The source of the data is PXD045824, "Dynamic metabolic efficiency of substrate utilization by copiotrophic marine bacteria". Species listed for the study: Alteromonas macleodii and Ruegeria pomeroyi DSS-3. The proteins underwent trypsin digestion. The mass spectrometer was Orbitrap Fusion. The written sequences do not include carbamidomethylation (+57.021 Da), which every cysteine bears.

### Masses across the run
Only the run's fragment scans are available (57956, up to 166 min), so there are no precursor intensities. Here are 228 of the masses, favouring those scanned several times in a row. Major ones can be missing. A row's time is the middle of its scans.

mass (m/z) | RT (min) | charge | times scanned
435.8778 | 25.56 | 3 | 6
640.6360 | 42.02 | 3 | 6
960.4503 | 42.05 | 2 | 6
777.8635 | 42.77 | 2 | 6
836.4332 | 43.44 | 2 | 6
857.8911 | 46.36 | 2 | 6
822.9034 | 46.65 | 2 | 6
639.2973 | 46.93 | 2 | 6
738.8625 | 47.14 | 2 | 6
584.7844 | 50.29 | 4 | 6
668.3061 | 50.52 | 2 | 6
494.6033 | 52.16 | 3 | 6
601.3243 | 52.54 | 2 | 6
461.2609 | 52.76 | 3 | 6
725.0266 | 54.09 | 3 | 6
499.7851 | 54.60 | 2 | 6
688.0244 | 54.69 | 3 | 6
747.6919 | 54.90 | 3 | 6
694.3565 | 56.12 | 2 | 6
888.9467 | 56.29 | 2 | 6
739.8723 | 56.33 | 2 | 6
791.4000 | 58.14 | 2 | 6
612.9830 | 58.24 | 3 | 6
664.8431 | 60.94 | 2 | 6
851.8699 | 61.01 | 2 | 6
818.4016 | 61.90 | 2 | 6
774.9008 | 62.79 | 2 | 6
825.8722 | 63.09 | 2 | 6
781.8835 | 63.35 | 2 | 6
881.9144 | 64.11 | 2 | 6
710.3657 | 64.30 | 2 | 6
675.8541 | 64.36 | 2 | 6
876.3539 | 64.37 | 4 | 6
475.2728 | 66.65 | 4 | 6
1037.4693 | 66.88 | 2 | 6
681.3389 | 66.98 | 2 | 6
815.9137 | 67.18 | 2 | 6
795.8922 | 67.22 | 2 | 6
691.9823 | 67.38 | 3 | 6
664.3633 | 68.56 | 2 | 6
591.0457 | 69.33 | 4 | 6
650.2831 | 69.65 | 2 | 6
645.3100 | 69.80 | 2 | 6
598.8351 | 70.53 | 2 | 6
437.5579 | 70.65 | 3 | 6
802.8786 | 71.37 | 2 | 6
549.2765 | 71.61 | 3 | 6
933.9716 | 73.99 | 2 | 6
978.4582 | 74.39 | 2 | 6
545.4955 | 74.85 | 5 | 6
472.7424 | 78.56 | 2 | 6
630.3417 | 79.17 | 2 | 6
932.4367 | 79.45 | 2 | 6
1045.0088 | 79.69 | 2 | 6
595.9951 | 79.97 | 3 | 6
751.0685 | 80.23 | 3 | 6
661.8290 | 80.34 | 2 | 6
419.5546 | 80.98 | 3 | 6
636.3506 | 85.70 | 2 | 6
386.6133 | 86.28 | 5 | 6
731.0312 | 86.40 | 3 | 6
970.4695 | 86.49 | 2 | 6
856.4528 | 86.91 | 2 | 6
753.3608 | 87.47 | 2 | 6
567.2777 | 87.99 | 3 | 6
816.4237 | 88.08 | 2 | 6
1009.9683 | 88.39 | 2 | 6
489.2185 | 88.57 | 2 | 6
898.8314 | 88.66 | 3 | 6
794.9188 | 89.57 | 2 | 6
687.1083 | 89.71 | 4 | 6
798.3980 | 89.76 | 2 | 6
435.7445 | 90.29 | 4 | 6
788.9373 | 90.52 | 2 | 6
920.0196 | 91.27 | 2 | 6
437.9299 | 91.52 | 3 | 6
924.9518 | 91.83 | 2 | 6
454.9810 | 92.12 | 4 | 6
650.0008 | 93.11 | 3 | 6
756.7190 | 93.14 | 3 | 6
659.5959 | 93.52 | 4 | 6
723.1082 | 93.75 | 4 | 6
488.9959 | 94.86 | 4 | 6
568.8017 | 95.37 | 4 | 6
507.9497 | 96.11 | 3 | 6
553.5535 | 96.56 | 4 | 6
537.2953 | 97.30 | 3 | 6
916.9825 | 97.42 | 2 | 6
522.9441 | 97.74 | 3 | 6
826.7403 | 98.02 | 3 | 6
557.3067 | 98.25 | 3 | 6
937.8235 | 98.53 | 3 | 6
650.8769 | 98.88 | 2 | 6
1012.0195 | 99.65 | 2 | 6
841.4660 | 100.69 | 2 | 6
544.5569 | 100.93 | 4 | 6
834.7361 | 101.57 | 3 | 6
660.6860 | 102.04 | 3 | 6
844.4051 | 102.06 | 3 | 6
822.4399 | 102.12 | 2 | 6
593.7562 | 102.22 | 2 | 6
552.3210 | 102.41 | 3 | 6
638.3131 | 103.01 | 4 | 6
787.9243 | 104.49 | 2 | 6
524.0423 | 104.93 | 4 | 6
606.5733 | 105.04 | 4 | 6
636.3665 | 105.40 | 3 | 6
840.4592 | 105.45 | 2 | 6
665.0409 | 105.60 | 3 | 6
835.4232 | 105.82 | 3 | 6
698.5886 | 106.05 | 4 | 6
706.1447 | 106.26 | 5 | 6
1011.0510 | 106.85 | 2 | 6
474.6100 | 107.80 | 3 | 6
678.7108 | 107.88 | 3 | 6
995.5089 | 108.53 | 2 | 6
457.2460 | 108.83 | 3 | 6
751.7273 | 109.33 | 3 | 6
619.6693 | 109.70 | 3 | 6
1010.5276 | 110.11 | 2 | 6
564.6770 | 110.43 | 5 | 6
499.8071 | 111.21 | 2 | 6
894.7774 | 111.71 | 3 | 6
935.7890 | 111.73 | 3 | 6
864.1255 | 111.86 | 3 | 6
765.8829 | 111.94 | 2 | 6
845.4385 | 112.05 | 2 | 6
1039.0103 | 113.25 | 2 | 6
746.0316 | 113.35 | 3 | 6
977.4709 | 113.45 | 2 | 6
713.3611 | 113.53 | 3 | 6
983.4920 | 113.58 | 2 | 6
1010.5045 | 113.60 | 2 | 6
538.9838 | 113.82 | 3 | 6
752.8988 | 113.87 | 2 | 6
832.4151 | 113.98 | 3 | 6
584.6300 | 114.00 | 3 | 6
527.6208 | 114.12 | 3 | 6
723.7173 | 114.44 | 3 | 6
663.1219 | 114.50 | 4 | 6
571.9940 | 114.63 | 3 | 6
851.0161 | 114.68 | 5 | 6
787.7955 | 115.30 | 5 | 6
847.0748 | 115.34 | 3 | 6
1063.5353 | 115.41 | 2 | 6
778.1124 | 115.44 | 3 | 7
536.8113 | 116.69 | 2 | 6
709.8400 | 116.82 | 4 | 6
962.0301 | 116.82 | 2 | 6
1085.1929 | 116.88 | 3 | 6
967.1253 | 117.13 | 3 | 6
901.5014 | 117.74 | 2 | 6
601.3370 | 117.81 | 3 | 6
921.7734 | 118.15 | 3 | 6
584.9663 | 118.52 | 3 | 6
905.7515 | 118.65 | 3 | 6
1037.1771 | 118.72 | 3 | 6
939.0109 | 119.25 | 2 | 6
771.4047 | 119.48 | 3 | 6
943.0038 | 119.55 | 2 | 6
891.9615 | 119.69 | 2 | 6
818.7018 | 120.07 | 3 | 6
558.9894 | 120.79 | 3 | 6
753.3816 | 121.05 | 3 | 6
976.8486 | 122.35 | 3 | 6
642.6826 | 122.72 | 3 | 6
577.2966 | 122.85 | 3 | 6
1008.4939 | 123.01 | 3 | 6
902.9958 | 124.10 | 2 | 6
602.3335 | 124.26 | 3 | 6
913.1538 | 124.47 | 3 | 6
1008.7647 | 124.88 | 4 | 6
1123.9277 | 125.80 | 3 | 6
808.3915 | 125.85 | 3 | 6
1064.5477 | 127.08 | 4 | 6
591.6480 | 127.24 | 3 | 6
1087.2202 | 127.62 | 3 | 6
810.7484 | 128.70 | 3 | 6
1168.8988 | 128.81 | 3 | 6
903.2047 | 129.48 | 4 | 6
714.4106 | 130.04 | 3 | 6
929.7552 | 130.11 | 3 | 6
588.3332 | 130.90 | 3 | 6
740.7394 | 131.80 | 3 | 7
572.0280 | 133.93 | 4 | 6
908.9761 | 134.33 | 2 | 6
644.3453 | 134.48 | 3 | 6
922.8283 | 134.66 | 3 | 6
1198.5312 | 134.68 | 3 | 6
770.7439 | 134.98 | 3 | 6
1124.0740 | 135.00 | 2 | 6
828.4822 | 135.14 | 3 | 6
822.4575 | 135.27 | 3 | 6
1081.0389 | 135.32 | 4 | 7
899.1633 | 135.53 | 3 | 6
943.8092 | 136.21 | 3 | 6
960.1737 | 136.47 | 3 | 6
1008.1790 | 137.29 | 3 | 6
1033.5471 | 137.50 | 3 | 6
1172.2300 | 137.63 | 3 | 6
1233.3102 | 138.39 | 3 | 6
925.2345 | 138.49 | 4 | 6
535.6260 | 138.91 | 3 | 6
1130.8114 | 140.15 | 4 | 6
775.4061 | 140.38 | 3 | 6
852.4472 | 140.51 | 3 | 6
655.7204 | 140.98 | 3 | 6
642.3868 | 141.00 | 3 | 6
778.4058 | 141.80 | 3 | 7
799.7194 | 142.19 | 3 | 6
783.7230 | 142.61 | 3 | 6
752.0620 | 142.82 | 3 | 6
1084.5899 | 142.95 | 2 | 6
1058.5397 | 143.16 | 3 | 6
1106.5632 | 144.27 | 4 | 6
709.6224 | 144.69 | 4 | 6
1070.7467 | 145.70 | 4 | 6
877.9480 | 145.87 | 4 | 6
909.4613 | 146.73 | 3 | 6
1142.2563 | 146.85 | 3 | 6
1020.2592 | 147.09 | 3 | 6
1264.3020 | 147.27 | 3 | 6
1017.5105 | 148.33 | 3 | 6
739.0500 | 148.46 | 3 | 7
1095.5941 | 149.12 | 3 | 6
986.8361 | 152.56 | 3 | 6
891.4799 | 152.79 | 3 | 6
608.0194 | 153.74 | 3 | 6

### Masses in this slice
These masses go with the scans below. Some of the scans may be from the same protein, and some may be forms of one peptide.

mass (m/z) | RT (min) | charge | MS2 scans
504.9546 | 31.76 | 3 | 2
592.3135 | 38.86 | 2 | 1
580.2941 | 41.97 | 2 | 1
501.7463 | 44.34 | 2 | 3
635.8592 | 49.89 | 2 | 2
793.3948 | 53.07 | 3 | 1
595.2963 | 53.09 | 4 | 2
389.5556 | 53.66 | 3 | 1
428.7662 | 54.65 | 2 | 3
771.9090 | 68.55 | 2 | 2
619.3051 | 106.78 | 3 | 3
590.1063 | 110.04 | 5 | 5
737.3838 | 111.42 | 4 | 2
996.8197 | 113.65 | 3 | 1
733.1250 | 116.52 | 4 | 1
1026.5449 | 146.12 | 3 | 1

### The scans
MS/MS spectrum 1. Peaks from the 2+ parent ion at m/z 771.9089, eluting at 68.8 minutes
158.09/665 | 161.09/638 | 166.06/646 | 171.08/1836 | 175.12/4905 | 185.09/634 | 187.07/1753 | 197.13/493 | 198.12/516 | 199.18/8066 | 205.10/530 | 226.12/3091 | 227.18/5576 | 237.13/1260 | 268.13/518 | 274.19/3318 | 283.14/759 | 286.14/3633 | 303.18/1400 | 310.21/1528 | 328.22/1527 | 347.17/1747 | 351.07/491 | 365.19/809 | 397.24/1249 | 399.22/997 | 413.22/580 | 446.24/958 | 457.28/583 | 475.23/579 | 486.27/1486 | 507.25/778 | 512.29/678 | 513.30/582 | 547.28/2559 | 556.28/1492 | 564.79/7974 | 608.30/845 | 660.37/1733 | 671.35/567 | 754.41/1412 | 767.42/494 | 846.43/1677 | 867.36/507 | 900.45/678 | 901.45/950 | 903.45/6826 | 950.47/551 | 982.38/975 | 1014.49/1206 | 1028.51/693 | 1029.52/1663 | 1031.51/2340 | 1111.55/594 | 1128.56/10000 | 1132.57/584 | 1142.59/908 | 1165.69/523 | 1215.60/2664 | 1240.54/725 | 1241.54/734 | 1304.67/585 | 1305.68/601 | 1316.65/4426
Best match: LITSPQGGEITVGDR
Probability: 99%
Source protein: 2-amino-3-ketobutyrate coenzyme A ligase (kbl, Q5LN52)
Fragment annotation:
- 158.09: y1-NH3
- 175.12: y1
- 185.09: int. SP
- 198.12: int. PQ-CO
- 199.18: a2
- 226.12: int. PQ
- 227.18: b2
- 283.14: int. PQG
- 310.21: b3-H2O
- 328.22: b3
- 347.17: y3
- 397.24: b4-H2O
- 446.24: y4
- 507.25: y10-H2O 2+
- 547.28: y5
- 556.28: y11-NH3 2+
- 564.79: y11 2+
- 608.30: y12 2+
- 660.37: y6
- 754.41: b8
- 846.43: y8
- 903.45: y9
- 1014.49: y10-NH3
- 1031.51: y10
- 1111.55: y11-NH3
- 1128.56: y11
- 1215.60: y12
- 1316.65: y13
Probably co-isolated: DAVLLQQTGQPDVR/2 at m/z 770.41, with b2 187.07, y2 274.19, b3 286.14, b4 399.22, y4 486.27, y6 671.35, y8 900.45, y9 1028.51

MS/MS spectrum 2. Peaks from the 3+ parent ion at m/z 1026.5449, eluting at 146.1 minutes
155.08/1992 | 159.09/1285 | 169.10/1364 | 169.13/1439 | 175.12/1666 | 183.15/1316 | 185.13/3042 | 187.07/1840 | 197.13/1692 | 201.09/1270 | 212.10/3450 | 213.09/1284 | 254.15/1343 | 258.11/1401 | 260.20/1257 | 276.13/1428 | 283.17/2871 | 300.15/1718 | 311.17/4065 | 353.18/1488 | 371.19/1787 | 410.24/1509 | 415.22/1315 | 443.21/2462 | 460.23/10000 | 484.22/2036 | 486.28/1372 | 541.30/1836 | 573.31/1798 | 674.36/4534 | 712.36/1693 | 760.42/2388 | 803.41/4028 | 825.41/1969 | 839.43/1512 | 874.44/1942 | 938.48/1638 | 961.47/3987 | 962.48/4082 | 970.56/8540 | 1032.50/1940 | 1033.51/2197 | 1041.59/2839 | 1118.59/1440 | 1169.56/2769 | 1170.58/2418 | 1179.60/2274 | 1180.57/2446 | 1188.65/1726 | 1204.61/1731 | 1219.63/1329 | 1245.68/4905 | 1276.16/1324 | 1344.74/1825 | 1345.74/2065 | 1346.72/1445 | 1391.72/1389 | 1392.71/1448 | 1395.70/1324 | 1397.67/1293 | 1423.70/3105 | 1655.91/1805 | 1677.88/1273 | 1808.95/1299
Best match: unassigned

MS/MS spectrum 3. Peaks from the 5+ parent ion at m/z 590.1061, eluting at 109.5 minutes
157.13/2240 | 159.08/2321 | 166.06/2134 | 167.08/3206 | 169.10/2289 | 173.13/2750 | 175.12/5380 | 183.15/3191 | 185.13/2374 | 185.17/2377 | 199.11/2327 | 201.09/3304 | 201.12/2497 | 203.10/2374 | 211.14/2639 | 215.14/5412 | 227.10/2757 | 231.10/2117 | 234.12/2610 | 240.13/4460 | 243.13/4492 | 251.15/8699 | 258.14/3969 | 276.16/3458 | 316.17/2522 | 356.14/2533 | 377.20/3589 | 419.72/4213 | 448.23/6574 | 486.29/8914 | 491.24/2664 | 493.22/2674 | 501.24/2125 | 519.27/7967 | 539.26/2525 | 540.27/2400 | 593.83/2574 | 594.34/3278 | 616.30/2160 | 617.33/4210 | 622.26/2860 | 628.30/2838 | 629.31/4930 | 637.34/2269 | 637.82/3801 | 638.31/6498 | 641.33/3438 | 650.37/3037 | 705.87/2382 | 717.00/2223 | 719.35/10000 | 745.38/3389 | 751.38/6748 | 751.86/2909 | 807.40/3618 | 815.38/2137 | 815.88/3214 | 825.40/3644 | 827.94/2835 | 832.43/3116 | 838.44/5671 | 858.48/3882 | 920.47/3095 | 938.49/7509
Best match: QMLHEIGREPTPEELAEKLQMPLEK
Probability: 90%
Source protein: RNA polymerase sigma factor RpoD (rpoD, Q5LSL7)
Fragment annotation:
- 258.14: y2-H2O
- 276.16: y2
- 356.14: int. PEE
- 486.29: y4
- 493.22: b4-NH3
- 539.26: b9-NH3 2+
- 593.83: y10 2+
- 617.33: y5
- 622.26: b5-NH3
- 637.82: b11-H2O 2+
- 638.31: b11-NH3 2+
- 650.37: y11 2+
- 745.38: y6
- 815.38: b14-H2O 2+
- 815.88: b14-NH3 2+
- 827.94: y14 2+
- 858.48: y7
Probably co-isolated: APGSNLTPSLLEAAAMAR/3 at m/z 590.65, with b2 169.10, y1 175.12, y3 377.20, y4 448.23, y5 519.27, b7 641.33, y7 719.35, b9 825.40, y8 832.43, b10 938.49

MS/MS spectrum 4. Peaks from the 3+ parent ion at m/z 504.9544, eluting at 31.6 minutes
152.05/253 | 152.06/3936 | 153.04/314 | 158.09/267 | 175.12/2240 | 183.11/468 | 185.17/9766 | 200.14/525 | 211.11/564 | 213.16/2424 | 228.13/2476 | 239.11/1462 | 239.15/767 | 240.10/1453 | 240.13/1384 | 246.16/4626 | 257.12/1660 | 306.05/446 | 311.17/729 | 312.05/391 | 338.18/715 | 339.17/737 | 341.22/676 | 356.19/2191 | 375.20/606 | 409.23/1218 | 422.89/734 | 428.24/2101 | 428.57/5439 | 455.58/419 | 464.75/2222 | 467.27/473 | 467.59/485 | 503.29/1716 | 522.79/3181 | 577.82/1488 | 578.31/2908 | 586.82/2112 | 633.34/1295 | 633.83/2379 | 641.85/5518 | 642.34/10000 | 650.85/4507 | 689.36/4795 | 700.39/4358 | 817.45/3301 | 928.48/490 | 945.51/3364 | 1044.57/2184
Best match: IVQQVQKGEKEAR
Probability: 99%
Source protein: RNA polymerase sigma factor RpoD (rpoD, Q5LSL7)
Fragment annotation:
- 158.09: y1-NH3
- 175.12: y1
- 185.17: a2
- 200.14: int. VQ-CO
- 213.16: b2
- 228.13: int. VQ
- 246.16: y2
- 257.12: int. QQ
- 341.22: b3
- 356.19: int. VQQ
- 375.20: y3
- 409.23: y7 2+
- 464.75: y8-NH3 2+
- 503.29: y4
- 522.79: y9 2+
- 577.82: y10-H2O 2+
- 578.31: y10-NH3 2+
- 586.82: y10 2+
- 641.85: y11-H2O 2+
- 642.34: y11-NH3 2+
- 650.85: y11 2+
- 689.36: y6
- 700.39: y12 2+
- 817.45: y7
- 928.48: y8-NH3
- 945.51: y8
- 1044.57: y9

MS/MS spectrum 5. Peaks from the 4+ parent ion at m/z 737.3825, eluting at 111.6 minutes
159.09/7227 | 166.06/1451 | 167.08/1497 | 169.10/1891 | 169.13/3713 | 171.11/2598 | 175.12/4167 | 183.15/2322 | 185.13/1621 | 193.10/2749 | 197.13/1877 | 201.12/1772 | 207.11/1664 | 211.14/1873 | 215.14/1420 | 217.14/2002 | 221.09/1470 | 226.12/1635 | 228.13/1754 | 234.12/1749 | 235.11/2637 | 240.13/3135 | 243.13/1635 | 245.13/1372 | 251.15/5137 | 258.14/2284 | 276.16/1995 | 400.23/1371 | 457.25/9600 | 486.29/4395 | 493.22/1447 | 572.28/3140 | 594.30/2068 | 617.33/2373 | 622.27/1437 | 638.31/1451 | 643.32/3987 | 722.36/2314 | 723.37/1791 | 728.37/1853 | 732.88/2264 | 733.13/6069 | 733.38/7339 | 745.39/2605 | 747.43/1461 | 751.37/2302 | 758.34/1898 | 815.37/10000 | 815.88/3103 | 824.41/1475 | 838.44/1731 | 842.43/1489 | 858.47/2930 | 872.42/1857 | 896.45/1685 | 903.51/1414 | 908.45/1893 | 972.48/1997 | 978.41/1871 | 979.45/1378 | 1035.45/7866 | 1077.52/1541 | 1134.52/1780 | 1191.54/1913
Same neutral mass as scan 3, in a different charge state, but 2 min later. The peaks in common include scan 3's y2, y4, y5, y6 and y7.
Best match: QMLHEIGREPTPEELAEKLQMPLEK
Probability: 90%
Source protein: RNA polymerase sigma factor RpoD (rpoD, Q5LSL7)
Fragment annotation:
- 258.14: y2-H2O
- 276.16: y2
- 486.29: y4
- 493.22: b4-NH3
- 617.33: y5
- 622.27: b5-NH3
- 638.31: b11-NH3 2+
- 728.37: y6-NH3
- 732.88: prec-H2O 4+
- 733.13: prec-NH3 4+
- 733.38: prec-NH3 4+ isotope
- 745.39: y6
- 815.88: b14-NH3 2+
- 858.47: y7
- 872.42: b15-NH3 2+
- 972.48: b17-NH3 2+
- 1077.52: b9-NH3

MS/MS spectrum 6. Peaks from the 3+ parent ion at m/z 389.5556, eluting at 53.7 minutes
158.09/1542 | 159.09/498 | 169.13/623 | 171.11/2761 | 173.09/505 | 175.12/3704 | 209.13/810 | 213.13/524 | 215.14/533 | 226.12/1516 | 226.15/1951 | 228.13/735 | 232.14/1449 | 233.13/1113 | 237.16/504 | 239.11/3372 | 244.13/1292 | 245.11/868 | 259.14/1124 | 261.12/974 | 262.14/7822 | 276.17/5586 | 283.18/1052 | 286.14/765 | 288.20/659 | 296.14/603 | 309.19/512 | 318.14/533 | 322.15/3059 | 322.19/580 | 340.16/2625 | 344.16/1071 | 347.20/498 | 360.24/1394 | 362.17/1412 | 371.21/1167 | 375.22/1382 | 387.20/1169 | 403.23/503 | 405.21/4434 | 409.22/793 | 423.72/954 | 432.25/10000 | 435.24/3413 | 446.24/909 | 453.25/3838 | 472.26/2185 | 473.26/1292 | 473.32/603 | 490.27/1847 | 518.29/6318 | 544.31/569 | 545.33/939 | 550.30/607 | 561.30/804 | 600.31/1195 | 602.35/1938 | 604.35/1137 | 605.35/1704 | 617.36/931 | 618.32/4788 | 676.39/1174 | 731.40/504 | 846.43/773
Best match: THTIPVIETR
Probability: 99%
Source protein: N-acetyltransferase domain-containing protein (SPO3251, Q5LNF4)
Fragment annotation:
- 158.09: y1-NH3
- 175.12: y1
- 239.11: b2
- 259.14: y2-NH3
- 276.17: y2
- 322.15: b3-H2O
- 340.16: b3
- 387.20: y3-H2O
- 405.21: y3
- 435.24: b4-H2O
- 453.25: b4
- 518.29: y4
- 550.30: b5
- 617.36: y5
Probably co-isolated: KPYTAGLGLDK/3 at m/z 388.22, with b2 226.15, y2 262.14, y3 375.22, y4 432.25, y5 545.33, b5 561.30, y6 602.35, b6 618.32, b7 731.40

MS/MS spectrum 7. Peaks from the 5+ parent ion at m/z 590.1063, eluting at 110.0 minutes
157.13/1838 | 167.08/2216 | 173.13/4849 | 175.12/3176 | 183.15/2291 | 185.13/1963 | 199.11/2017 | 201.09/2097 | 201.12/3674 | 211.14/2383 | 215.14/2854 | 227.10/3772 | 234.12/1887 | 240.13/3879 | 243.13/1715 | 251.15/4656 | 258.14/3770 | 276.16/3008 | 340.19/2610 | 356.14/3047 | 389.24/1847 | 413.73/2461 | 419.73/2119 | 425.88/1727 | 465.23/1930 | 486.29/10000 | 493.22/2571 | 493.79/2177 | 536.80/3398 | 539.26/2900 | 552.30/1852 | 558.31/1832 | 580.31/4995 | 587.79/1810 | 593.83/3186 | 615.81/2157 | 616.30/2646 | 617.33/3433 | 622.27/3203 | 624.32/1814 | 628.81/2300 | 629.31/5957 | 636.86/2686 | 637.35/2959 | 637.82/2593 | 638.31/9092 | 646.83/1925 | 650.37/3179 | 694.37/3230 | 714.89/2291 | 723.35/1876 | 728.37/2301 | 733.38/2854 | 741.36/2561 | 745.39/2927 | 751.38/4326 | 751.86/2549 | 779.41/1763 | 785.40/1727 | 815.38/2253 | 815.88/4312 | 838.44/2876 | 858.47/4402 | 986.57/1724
The same precursor as scan 3. The peaks in common include that scan's y2, y4, y5, y6, y7, y10 2+ and y11 2+.
Best match: QMLHEIGREPTPEELAEKLQMPLEK
Probability: 99%
Source protein: RNA polymerase sigma factor RpoD (rpoD, Q5LSL7)
Fragment annotation:
- 157.13: int. LA-CO
- 183.15: int. PL-CO
- 185.13: int. LA
- 199.11: int. PT
- 201.09: int. AE
- 211.14: int. PL
- 215.14: int. EI-CO
- 227.10: int. EP
- 243.13: int. EI
- 251.15: int. LH
- 258.14: y2-H2O
- 276.16: y2
- 340.19: int. PLE
- 356.14: int. PEE
- 389.24: y3
- 486.29: y4
- 493.22: b4-NH3
- 493.79: y8 2+
- 539.26: b9-NH3 2+
- 552.30: y14 3+
- 558.31: y9 2+
- 587.79: b10-NH3 2+
- 593.83: y10 2+
- 617.33: y5
- 622.27: b5-NH3
- 637.82: b11-H2O 2+
- 638.31: b11-NH3 2+
- 646.83: b11 2+
- 650.37: y11 2+
- 714.89: y12 2+
- 728.37: y6-NH3
- 745.39: y6
- 779.41: y13 2+
- 815.38: b14-H2O 2+
- 815.88: b14-NH3 2+
- 858.47: y7
- 986.57: y8

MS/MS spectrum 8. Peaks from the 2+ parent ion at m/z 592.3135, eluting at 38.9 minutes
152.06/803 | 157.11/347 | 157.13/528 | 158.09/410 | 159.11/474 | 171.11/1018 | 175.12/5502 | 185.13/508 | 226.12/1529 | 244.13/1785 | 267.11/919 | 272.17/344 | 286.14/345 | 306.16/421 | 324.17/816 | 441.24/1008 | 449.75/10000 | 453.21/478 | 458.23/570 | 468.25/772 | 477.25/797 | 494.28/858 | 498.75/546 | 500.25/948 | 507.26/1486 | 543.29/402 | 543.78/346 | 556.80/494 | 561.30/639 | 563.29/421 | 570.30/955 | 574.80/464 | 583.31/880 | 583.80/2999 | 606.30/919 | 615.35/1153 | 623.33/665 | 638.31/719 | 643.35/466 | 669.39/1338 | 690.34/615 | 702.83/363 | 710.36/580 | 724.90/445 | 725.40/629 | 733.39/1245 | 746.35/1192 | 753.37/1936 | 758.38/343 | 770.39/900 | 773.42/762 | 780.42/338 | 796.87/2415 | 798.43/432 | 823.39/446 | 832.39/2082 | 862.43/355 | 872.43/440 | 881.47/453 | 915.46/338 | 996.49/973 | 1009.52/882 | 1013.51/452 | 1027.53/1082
Best match: AVDKFEYRR
Probability: 99%
Source protein: RNA polymerase sigma factor RpoD (rpoD, Q5LSL7)
Fragment annotation:
- 157.11: y1-H2O
- 158.09: y1-NH3
- 171.11: b2
- 175.12: y1
- 244.13: int. DK
- 286.14: b3
- 441.24: y6-NH3 2+
- 449.75: y6 2+
- 477.25: y3-NH3
- 494.28: y3
- 498.75: y7-NH3 2+
- 507.26: y7 2+
- 543.29: b5-H2O
- 556.80: y8 2+
- 561.30: b5
- 583.31: prec-H2O 2+
- 583.80: prec-NH3 2+
- 606.30: y4-NH3
- 623.33: y4
- 690.34: b6
- 753.37: y5-NH3
- 770.39: y5
- 881.47: y6-NH3
- 996.49: y7-NH3
- 1009.52: b8
- 1013.51: y7

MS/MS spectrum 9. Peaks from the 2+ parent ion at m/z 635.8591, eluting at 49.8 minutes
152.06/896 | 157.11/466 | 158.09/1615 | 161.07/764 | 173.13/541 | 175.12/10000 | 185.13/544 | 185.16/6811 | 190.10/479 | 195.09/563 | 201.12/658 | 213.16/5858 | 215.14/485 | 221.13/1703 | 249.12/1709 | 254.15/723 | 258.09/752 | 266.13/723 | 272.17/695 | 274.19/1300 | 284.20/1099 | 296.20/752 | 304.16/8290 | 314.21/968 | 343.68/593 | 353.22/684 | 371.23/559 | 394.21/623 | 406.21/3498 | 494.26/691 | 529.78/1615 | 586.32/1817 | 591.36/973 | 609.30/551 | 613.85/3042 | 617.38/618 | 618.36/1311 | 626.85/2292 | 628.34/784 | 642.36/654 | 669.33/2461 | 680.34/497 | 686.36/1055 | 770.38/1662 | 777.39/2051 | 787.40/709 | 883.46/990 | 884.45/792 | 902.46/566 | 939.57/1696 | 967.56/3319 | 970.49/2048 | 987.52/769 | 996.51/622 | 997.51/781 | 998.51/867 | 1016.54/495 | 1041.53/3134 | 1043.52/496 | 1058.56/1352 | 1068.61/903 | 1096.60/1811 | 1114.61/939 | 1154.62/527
Best match: VLASLTPREER
Probability: 99%
Source protein: RNA polymerase sigma factor RpoD (rpoD, Q5LSL7)
Fragment annotation:
- 157.11: y1-H2O
- 158.09: y1-NH3
- 173.13: int. SL-CO
- 175.12: y1
- 185.13: int. LA
- 185.16: a2
- 201.12: int. SL
- 213.16: b2
- 215.14: int. LT
- 284.20: b3
- 304.16: y2
- 343.68: y5 2+
- 353.22: b4-H2O
- 371.23: b4
- 394.21: y6 2+
- 494.26: y8 2+
- 529.78: y9 2+
- 586.32: y10 2+
- 626.85: prec-H2O 2+
- 669.33: y5-NH3
- 686.36: y5
- 770.38: y6-NH3
- 787.40: y6
- 883.46: y7-NH3
- 967.56: b9
- 970.49: y8-NH3
- 987.52: y8
- 1041.53: y9-NH3
- 1058.56: y9
- 1068.61: a10
- 1096.60: b10
- 1154.62: y10-NH3

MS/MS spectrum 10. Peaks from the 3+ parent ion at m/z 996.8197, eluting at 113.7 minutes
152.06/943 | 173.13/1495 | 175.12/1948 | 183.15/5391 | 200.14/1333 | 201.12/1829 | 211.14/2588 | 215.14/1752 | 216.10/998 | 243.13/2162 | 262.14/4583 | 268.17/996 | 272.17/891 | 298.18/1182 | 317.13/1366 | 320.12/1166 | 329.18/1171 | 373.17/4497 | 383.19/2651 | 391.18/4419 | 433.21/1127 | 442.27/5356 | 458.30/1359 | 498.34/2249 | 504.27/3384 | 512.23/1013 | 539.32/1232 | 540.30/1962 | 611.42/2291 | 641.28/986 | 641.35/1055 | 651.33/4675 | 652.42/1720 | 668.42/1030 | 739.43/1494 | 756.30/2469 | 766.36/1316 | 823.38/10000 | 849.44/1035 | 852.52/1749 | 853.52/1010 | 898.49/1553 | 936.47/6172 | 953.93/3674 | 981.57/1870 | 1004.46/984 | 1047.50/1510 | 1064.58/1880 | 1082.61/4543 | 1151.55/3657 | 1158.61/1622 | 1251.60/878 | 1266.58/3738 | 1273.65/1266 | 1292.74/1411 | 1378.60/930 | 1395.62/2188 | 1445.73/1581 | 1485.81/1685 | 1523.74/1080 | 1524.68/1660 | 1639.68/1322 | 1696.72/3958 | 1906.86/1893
Best match: IAKEPISLETPIGDEEDSQLGDFIEDK
Probability: 99%
Source protein: RNA polymerase sigma factor RpoD (rpoD, Q5LSL7)
Fragment annotation:
- 173.13: int. IS-CO
- 183.15: int. PI-CO
- 200.14: int. AK
- 201.12: int. IS
- 211.14: int. PI
- 215.14: int. LE-CO
- 216.10: int. SQ
- 243.13: int. LE
- 262.14: y2
- 268.17: int. PIG
- 298.18: int. PIS
- 320.12: int. GDF
- 329.18: int. AKE
- 373.17: y3-H2O
- 383.19: int. PIGD
- 391.18: y3
- 433.21: int. LGDF
- 442.27: b4
- 504.27: y4
- 512.23: int. PIGDE
- 539.32: b5
- 540.30: int. PISLE
- 641.28: int. PIGDEE
- 641.35: int. PISLET
- 651.33: y5
- 739.43: b7
- 766.36: y6
- 823.38: y7
- 852.52: b8
- 936.47: y8
- 953.93: y17 2+
- 981.57: b9
- 1004.46: y18 2+
- 1047.50: y9-NH3
- 1064.58: b10-H2O
- 1082.61: b10
- 1151.55: y10
- 1266.58: y11
- 1292.74: b12
- 1378.60: y12-NH3
- 1395.62: y12
- 1524.68: y13
- 1639.68: y14
- 1696.72: y15
- 1906.86: y17

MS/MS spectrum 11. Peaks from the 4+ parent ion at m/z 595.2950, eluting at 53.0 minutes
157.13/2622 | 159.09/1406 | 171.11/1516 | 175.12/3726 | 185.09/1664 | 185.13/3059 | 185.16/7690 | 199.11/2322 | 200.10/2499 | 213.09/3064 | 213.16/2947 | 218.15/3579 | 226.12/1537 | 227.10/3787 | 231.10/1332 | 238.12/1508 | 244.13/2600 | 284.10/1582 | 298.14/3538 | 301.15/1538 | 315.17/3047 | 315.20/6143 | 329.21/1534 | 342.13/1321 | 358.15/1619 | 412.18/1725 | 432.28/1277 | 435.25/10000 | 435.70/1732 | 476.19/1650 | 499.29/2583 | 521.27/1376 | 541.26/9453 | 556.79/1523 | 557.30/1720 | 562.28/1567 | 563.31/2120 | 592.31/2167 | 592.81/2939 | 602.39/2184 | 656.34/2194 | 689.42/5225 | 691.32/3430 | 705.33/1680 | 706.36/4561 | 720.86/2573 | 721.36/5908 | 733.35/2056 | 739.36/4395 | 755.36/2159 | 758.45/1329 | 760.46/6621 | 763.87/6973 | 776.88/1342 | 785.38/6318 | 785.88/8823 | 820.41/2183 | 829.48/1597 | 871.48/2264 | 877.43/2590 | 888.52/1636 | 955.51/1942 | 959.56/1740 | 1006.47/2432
Best match: KDPEAPTIDGNDAVYRHPSPAK
Probability: 90%
Source protein: N-acetyltransferase domain-containing protein (SPO3251, Q5LNF4)
Fragment annotation:
- 218.15: y2
- 226.12: b2-H2O
- 227.10: b2-NH3
- 244.13: b2
- 298.14: int. PEA
- 315.20: y3
- 342.13: int. DPE
- 499.29: y5
- 541.26: b5
- 563.31: y10 2+
- 706.36: y13 2+
- 721.36: b7-H2O
- 739.36: b7
- 755.36: y14-NH3 2+
- 763.87: y14 2+
- 820.41: y15 2+
- 955.51: y8

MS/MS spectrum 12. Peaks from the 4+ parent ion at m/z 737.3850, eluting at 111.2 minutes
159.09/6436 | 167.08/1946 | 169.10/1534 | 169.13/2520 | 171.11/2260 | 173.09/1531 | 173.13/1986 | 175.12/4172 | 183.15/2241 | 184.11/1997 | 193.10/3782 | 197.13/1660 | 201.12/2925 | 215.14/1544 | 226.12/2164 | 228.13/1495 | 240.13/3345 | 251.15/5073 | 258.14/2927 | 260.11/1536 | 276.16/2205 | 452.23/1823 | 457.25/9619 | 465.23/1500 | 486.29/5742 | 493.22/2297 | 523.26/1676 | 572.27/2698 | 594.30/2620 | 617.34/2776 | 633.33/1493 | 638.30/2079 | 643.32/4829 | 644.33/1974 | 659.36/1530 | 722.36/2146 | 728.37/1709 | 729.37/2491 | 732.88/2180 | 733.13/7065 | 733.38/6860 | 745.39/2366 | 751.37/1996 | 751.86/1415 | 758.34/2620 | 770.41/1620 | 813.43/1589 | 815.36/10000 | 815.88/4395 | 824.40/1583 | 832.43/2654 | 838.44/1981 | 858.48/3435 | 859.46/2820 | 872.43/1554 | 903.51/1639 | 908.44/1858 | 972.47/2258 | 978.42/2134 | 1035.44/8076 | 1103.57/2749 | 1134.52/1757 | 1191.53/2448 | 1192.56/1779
Same precursor as scan 5 and at about the same time. Recurring here: that scan's y2, y4, y5, y6 and y7.
Best match: QMLHEIGREPTPEELAEKLQMPLEK
Probability: 90%
Source protein: RNA polymerase sigma factor RpoD (rpoD, Q5LSL7)
Fragment annotation:
- 258.14: y2-H2O
- 260.11: b2
- 276.16: y2
- 486.29: y4
- 493.22: b4-NH3
- 617.34: y5
- 728.37: y6-NH3
- 732.88: prec-H2O 4+
- 733.13: prec-NH3 4+
- 745.39: y6
- 751.37: b13-NH3 2+
- 770.41: y13-H2O 2+
- 815.88: b14-NH3 2+
- 824.40: b14 2+
- 858.48: y7
- 872.43: b15-NH3 2+
- 972.47: b17-NH3 2+

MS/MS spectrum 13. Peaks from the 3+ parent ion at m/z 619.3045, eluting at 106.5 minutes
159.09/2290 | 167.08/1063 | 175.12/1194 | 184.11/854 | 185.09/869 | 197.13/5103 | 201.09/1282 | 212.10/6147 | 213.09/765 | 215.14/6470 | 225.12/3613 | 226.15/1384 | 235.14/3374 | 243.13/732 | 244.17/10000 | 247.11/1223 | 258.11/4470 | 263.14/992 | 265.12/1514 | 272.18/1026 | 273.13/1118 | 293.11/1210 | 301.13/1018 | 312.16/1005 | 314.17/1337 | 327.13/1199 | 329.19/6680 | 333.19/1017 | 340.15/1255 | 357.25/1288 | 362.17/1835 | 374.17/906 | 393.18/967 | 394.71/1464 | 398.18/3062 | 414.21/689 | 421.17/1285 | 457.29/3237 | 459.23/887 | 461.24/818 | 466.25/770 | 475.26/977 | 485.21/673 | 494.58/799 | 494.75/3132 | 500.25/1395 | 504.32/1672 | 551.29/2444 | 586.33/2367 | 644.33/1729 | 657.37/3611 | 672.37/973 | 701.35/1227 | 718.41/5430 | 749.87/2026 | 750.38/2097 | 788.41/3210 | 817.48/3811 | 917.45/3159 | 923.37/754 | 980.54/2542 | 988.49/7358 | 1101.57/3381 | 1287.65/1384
Best match: ELDPNWLAEMAEKPGR
Probability: 99%
Source protein: RNA polymerase sigma factor RpoD (rpoD, Q5LSL7)
Fragment annotation:
- 159.09: imm. W
- 175.12: y1
- 184.11: int. PN-CO
- 185.09: int. DP-CO
- 201.09: int. AE
- 212.10: int. PN
- 213.09: int. DP
- 215.14: a2
- 225.12: b2-H2O
- 226.15: int. KP
- 243.13: b2
- 273.13: int. NW-CO
- 301.13: int. NW
- 314.17: int. LAE
- 327.13: int. DPN
- 329.19: y3
- 340.15: b3-H2O
- 394.71: y7 2+
- 398.18: int. PNW
- 414.21: int. NWL
- 457.29: y4
- 459.23: y8 2+
- 494.75: y9 2+
- 500.25: y13 3+
- 551.29: y10 2+
- 586.33: y5
- 644.33: y11 2+
- 657.37: y6
- 701.35: y12 2+
- 749.87: y13 2+
- 750.38: y13 2+ isotope
- 788.41: y7
- 917.45: y8
- 988.49: y9
- 1101.57: y10
- 1287.65: y11
Probably co-isolated: GAEYVVDFLPK/2 at m/z 619.33, with y2 244.17, b3 258.11, y3 357.25, b4 421.17, y4 504.32, y6 718.41, y7 817.48, y8 980.54

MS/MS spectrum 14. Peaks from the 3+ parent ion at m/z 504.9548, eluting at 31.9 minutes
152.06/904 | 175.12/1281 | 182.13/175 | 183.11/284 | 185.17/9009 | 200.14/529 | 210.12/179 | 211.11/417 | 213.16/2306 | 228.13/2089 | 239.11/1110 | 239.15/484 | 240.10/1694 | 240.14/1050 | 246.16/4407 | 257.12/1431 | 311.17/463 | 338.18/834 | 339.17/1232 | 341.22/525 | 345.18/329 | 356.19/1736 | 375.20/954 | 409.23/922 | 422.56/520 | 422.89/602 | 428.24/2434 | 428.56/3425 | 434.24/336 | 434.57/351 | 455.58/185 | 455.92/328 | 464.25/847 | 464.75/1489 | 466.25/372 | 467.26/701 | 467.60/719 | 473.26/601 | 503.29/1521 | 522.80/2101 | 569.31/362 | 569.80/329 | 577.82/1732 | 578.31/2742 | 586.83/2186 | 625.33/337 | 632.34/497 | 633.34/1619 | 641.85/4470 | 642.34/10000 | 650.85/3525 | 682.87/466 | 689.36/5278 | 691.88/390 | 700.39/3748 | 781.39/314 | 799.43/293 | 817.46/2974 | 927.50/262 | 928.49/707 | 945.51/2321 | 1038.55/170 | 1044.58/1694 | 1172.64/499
Same precursor as scan 4 and at about the same time. Shared peaks include that scan's y7, y7 2+, y8, y9, y9 2+, y10 2+, y11 2+ and y12 2+.
Best match: IVQQVQKGEKEAR
Probability: 99%
Source protein: RNA polymerase sigma factor RpoD (rpoD, Q5LSL7)
Fragment annotation:
- 175.12: y1
- 185.17: a2
- 200.14: int. VQ-CO
- 213.16: b2
- 228.13: int. VQ
- 246.16: y2
- 257.12: int. QQ
- 341.22: b3
- 345.18: y6 2+
- 356.19: int. VQQ
- 375.20: y3
- 409.23: y7 2+
- 434.24: y11 3+
- 434.57: y11 3+ isotope
- 464.25: y8-H2O 2+
- 464.75: y8-NH3 2+
- 467.26: y12 3+
- 467.60: y12 3+ isotope
- 473.26: y8 2+
- 503.29: y4
- 522.80: y9 2+
- 577.82: y10-H2O 2+
- 578.31: y10-NH3 2+
- 586.83: y10 2+
- 632.34: y5
- 641.85: y11-H2O 2+
- 642.34: y11-NH3 2+
- 650.85: y11 2+
- 689.36: y6
- 691.88: y12-NH3 2+
- 700.39: y12 2+
- 817.46: y7
- 927.50: y8-H2O
- 928.49: y8-NH3
- 945.51: y8
- 1044.58: y9
- 1172.64: y10

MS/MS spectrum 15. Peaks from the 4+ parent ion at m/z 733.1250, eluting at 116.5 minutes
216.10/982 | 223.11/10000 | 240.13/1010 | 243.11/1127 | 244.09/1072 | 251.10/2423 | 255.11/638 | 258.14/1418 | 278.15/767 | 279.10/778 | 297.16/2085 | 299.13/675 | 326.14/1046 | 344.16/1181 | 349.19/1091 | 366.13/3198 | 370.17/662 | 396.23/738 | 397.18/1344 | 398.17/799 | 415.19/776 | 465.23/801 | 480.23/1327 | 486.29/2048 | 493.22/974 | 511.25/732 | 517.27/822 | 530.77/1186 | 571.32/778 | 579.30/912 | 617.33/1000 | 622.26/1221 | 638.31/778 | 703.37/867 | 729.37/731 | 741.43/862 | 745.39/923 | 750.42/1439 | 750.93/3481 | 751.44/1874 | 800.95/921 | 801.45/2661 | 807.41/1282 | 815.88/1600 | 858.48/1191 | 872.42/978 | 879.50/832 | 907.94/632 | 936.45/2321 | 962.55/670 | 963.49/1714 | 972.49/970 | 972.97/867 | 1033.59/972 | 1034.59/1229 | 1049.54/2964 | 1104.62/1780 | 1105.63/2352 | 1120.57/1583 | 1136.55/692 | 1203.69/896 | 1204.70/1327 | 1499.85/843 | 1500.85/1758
Compared with scan 3, the neutral mass is about 17.02 Da lighter. The peaks in common include that scan's y4, y5, y6 and y7.
Best match: [Gln->pyro-Glu]-QMLHEIGREPTPEELAEKLQMPLEK
Probability: 90%
Source protein: RNA polymerase sigma factor RpoD (rpoD, Q5LSL7)
Fragment annotation:
- 258.14: y2-H2O
- 396.23: y10 3+
- 465.23: a4
- 486.29: y4
- 493.22: b4
- 617.33: y5
- 622.26: b5
- 638.31: b11 2+
- 745.39: y6
- 815.88: b14 2+
- 858.48: y7
- 872.42: b15 2+
- 907.94: b16 2+
Probably co-isolated: SYDAGVTPAQVAADISTSLAKK/3 at m/z 731.72, with b2 251.10, b3 366.13, y9 962.55, y10 1033.59, y11 1104.62, y12 1203.69, y15 1499.85

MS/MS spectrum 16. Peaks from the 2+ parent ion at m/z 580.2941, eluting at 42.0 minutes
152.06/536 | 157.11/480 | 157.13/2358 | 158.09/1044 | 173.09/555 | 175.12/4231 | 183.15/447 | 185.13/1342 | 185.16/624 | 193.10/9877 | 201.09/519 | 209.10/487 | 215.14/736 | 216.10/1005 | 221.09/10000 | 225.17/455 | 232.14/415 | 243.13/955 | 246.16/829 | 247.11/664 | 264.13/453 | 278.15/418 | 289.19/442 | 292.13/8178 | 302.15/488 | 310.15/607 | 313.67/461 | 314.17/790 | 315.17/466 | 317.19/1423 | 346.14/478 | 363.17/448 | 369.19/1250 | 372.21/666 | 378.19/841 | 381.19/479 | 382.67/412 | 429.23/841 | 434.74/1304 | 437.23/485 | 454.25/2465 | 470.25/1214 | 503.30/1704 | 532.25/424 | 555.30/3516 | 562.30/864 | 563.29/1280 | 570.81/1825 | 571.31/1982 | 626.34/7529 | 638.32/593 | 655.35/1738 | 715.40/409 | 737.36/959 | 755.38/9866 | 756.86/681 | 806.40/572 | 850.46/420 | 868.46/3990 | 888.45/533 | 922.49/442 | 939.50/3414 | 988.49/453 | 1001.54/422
Best match: GYALEATHAAR
Probability: 99%
Source protein: N-acetyltransferase domain-containing protein (SPO3251, Q5LNF4)
Fragment annotation:
- 157.11: y1-H2O
- 157.13: int. AL-CO
- 158.09: y1-NH3
- 173.09: int. AT
- 175.12: y1
- 185.13: int. AL
- 193.10: a2
- 201.09: int. EA
- 209.10: int. HA
- 215.14: int. LE-CO
- 221.09: b2
- 243.13: int. LE
- 246.16: y2
- 264.13: a3
- 278.15: y5 2+
- 292.13: b3
- 310.15: int. ATH
- 313.67: y6 2+
- 314.17: int. ALE
- 317.19: y3
- 369.19: y7-H2O 2+
- 378.19: y7 2+
- 381.19: int. ATHA
- 434.74: y8 2+
- 454.25: y4
- 470.25: y9 2+
- 555.30: y5
- 626.34: y6
- 737.36: y7-H2O
- 755.38: y7
- 850.46: y8-H2O
- 868.46: y8
- 939.50: y9

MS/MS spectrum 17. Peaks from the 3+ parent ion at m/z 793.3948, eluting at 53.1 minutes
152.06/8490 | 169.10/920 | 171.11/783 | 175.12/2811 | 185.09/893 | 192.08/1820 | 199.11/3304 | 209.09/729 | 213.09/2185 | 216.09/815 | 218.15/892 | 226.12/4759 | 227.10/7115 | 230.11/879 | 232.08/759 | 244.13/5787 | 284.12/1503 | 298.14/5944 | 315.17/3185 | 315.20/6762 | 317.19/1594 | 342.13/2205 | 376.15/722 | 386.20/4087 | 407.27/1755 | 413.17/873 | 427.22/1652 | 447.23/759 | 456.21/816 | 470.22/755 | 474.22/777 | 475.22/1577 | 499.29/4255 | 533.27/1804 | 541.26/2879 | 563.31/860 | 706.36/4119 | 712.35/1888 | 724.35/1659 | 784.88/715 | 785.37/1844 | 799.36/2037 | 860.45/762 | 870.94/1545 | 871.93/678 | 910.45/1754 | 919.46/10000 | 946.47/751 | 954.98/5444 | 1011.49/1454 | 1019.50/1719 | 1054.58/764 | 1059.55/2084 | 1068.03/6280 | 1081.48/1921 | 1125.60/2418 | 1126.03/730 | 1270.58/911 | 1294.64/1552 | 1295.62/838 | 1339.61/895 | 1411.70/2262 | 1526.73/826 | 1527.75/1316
The same neutral mass as scan 11, in a different charge state and at about the same time. The peaks in common include that scan's b2, b5, y2, y3, y5, y10 2+ and y13 2+.
Best match: KDPEAPTIDGNDAVYRHPSPAK
Probability: 99%
Source protein: N-acetyltransferase domain-containing protein (SPO3251, Q5LNF4)
Fragment annotation:
- 169.10: int. AP
- 171.11: int. AV
- 185.09: int. PS
- 199.11: int. PT
- 213.09: int. DP
- 218.15: y2
- 226.12: b2-H2O
- 227.10: b2-NH3
- 244.13: b2
- 298.14: int. PEA
- 315.20: y3
- 342.13: int. DPE
- 413.17: int. DPEA
- 427.22: int. PTID
- 470.22: b4
- 499.29: y5
- 541.26: b5
- 563.31: y10 2+
- 706.36: y13 2+
- 712.35: y20 3+
- 870.94: y16 2+
- 910.45: y17-H2O 2+
- 919.46: y17 2+
- 946.47: y18-NH3 2+
- 954.98: y18 2+
- 1019.50: y19 2+
- 1054.58: y9
- 1068.03: y20 2+
- 1411.70: y13
- 1526.73: y14

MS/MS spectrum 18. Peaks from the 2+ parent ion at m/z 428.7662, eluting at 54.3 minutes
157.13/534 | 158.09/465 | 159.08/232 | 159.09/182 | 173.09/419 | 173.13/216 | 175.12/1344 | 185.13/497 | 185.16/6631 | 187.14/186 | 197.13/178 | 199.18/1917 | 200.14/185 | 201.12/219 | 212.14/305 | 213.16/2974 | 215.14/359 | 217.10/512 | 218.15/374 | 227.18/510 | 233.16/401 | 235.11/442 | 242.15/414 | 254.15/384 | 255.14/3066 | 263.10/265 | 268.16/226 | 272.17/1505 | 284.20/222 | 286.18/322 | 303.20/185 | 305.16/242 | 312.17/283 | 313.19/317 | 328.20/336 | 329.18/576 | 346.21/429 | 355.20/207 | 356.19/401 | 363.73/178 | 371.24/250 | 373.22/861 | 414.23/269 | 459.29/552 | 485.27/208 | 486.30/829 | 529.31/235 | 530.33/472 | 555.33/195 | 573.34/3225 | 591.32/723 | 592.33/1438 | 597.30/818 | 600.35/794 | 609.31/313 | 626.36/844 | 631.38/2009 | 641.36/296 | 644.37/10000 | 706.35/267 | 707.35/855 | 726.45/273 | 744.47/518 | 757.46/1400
Relative to scan 9, this peptide measures about 414.19 Da lighter. Recurring here: that scan's b2, b3 and y1. Moved by the same mass: that scan's y5 to 272.17 (y2 here), y6 to 373.22 (y3 here), y8 to 573.34 (y5 here), y9 to 644.37 (y6 here).
Best match: VLASLTPR
Probability: 99%
Source protein: RNA polymerase sigma factor RpoD (rpoD, Q5LSL7)
Fragment annotation:
- 157.13: int. LA-CO
- 158.09: y1-NH3
- 159.08: int. AS
- 173.13: int. SL-CO
- 175.12: y1
- 185.13: int. LA
- 185.16: a2
- 187.14: int. LT-CO
- 197.13: int. LT-H2O
- 201.12: int. SL
- 213.16: b2
- 215.14: int. LT
- 255.14: y2-NH3
- 272.17: y2
- 284.20: b3
- 356.19: y3-NH3
- 373.22: y3
- 486.30: y4
- 555.33: y5-H2O
- 573.34: y5
- 626.36: y6-H2O
- 644.37: y6
- 757.46: y7

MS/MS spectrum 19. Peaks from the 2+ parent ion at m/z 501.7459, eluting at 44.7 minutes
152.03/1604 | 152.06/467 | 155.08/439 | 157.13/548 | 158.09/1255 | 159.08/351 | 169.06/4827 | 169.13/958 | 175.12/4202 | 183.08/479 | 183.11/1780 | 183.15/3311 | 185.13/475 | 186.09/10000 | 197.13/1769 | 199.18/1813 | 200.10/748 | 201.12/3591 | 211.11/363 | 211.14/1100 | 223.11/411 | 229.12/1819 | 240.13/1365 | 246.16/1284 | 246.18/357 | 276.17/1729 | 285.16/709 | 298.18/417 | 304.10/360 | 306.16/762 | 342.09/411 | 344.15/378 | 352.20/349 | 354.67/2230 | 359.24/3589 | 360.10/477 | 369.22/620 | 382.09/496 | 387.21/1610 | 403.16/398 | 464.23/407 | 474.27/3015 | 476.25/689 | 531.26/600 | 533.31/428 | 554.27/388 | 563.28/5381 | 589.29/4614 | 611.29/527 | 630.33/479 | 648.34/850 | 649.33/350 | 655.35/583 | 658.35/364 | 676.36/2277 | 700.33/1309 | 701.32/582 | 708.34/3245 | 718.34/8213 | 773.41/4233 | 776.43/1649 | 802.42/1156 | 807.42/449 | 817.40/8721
Best match: GQVEDDLAR
Probability: 99%
Source protein: ORC1/DEAH AAA+ ATPase domain-containing protein (SPO2278, Q5LR53)
Fragment annotation:
- 157.13: int. LA-CO
- 158.09: a2
- 169.06: b2-NH3
- 175.12: y1
- 185.13: int. LA
- 186.09: b2
- 246.16: y2
- 285.16: b3
- 342.09: int. EDD-H2O
- 344.15: int. VED
- 359.24: y3
- 360.10: int. EDD
- 464.23: y8-H2O 2+
- 474.27: y4
- 589.29: y5
- 700.33: y6-H2O
- 718.34: y6
- 817.40: y7
Probably co-isolated: VEPLSAETR/2 at m/z 501.27, with b2 229.12, y2 276.17, y4 476.25, y5 563.28, y6 676.36, y7 773.41

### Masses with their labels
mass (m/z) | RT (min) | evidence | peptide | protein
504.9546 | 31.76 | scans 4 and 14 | IVQQVQKGEKEAR | rpoD
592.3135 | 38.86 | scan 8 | AVDKFEYRR | rpoD
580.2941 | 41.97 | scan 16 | GYALEATHAAR | N-acetyltransferase domain-containing protein (Q5LNF4)
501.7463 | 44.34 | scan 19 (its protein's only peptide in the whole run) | GQVEDDLAR | ORC1/DEAH AAA+ ATPase domain-containing protein (Q5LR53) (rests on one peptide)
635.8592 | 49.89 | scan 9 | VLASLTPREER | rpoD
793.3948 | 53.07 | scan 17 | KDPEAPTIDGNDAVYRHPSPAK | N-acetyltransferase domain-containing protein (Q5LNF4)
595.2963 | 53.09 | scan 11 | KDPEAPTIDGNDAVYRHPSPAK | N-acetyltransferase domain-containing protein (Q5LNF4)
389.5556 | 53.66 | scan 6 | THTIPVIETR | N-acetyltransferase domain-containing protein (Q5LNF4)
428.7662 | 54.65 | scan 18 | VLASLTPR | rpoD
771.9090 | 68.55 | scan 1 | LITSPQGGEITVGDR | kbl
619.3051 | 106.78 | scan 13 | ELDPNWLAEMAEKPGR | rpoD
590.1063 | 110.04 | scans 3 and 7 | QMLHEIGREPTPEELAEKLQMPLEK | rpoD
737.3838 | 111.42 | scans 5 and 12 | QMLHEIGREPTPEELAEKLQMPLEK | rpoD
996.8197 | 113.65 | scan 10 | IAKEPISLETPIGDEEDSQLGDFIEDK | rpoD
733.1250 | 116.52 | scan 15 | [Gln->pyro-Glu]-QMLHEIGREPTPEELAEKLQMPLEK | rpoD
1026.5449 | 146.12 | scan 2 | unlabelled | -

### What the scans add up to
- Scans 3, 4, 5, 7, 8, 9, 10, 12, 13, 14, 15 and 18: 7 peptides of RNA polymerase sigma factor RpoD (rpoD, Q5LSL7). These scans cover residues 356-371, 408-420, 462-470, 516-540, 547-573 and 594-604 of its 660 residues.
- Scans 6, 11, 16 and 17: 3 peptides of N-acetyltransferase domain-containing protein (SPO3251, Q5LNF4). These scans cover residues 2-11, 105-115 and 149-170 of its 200 residues.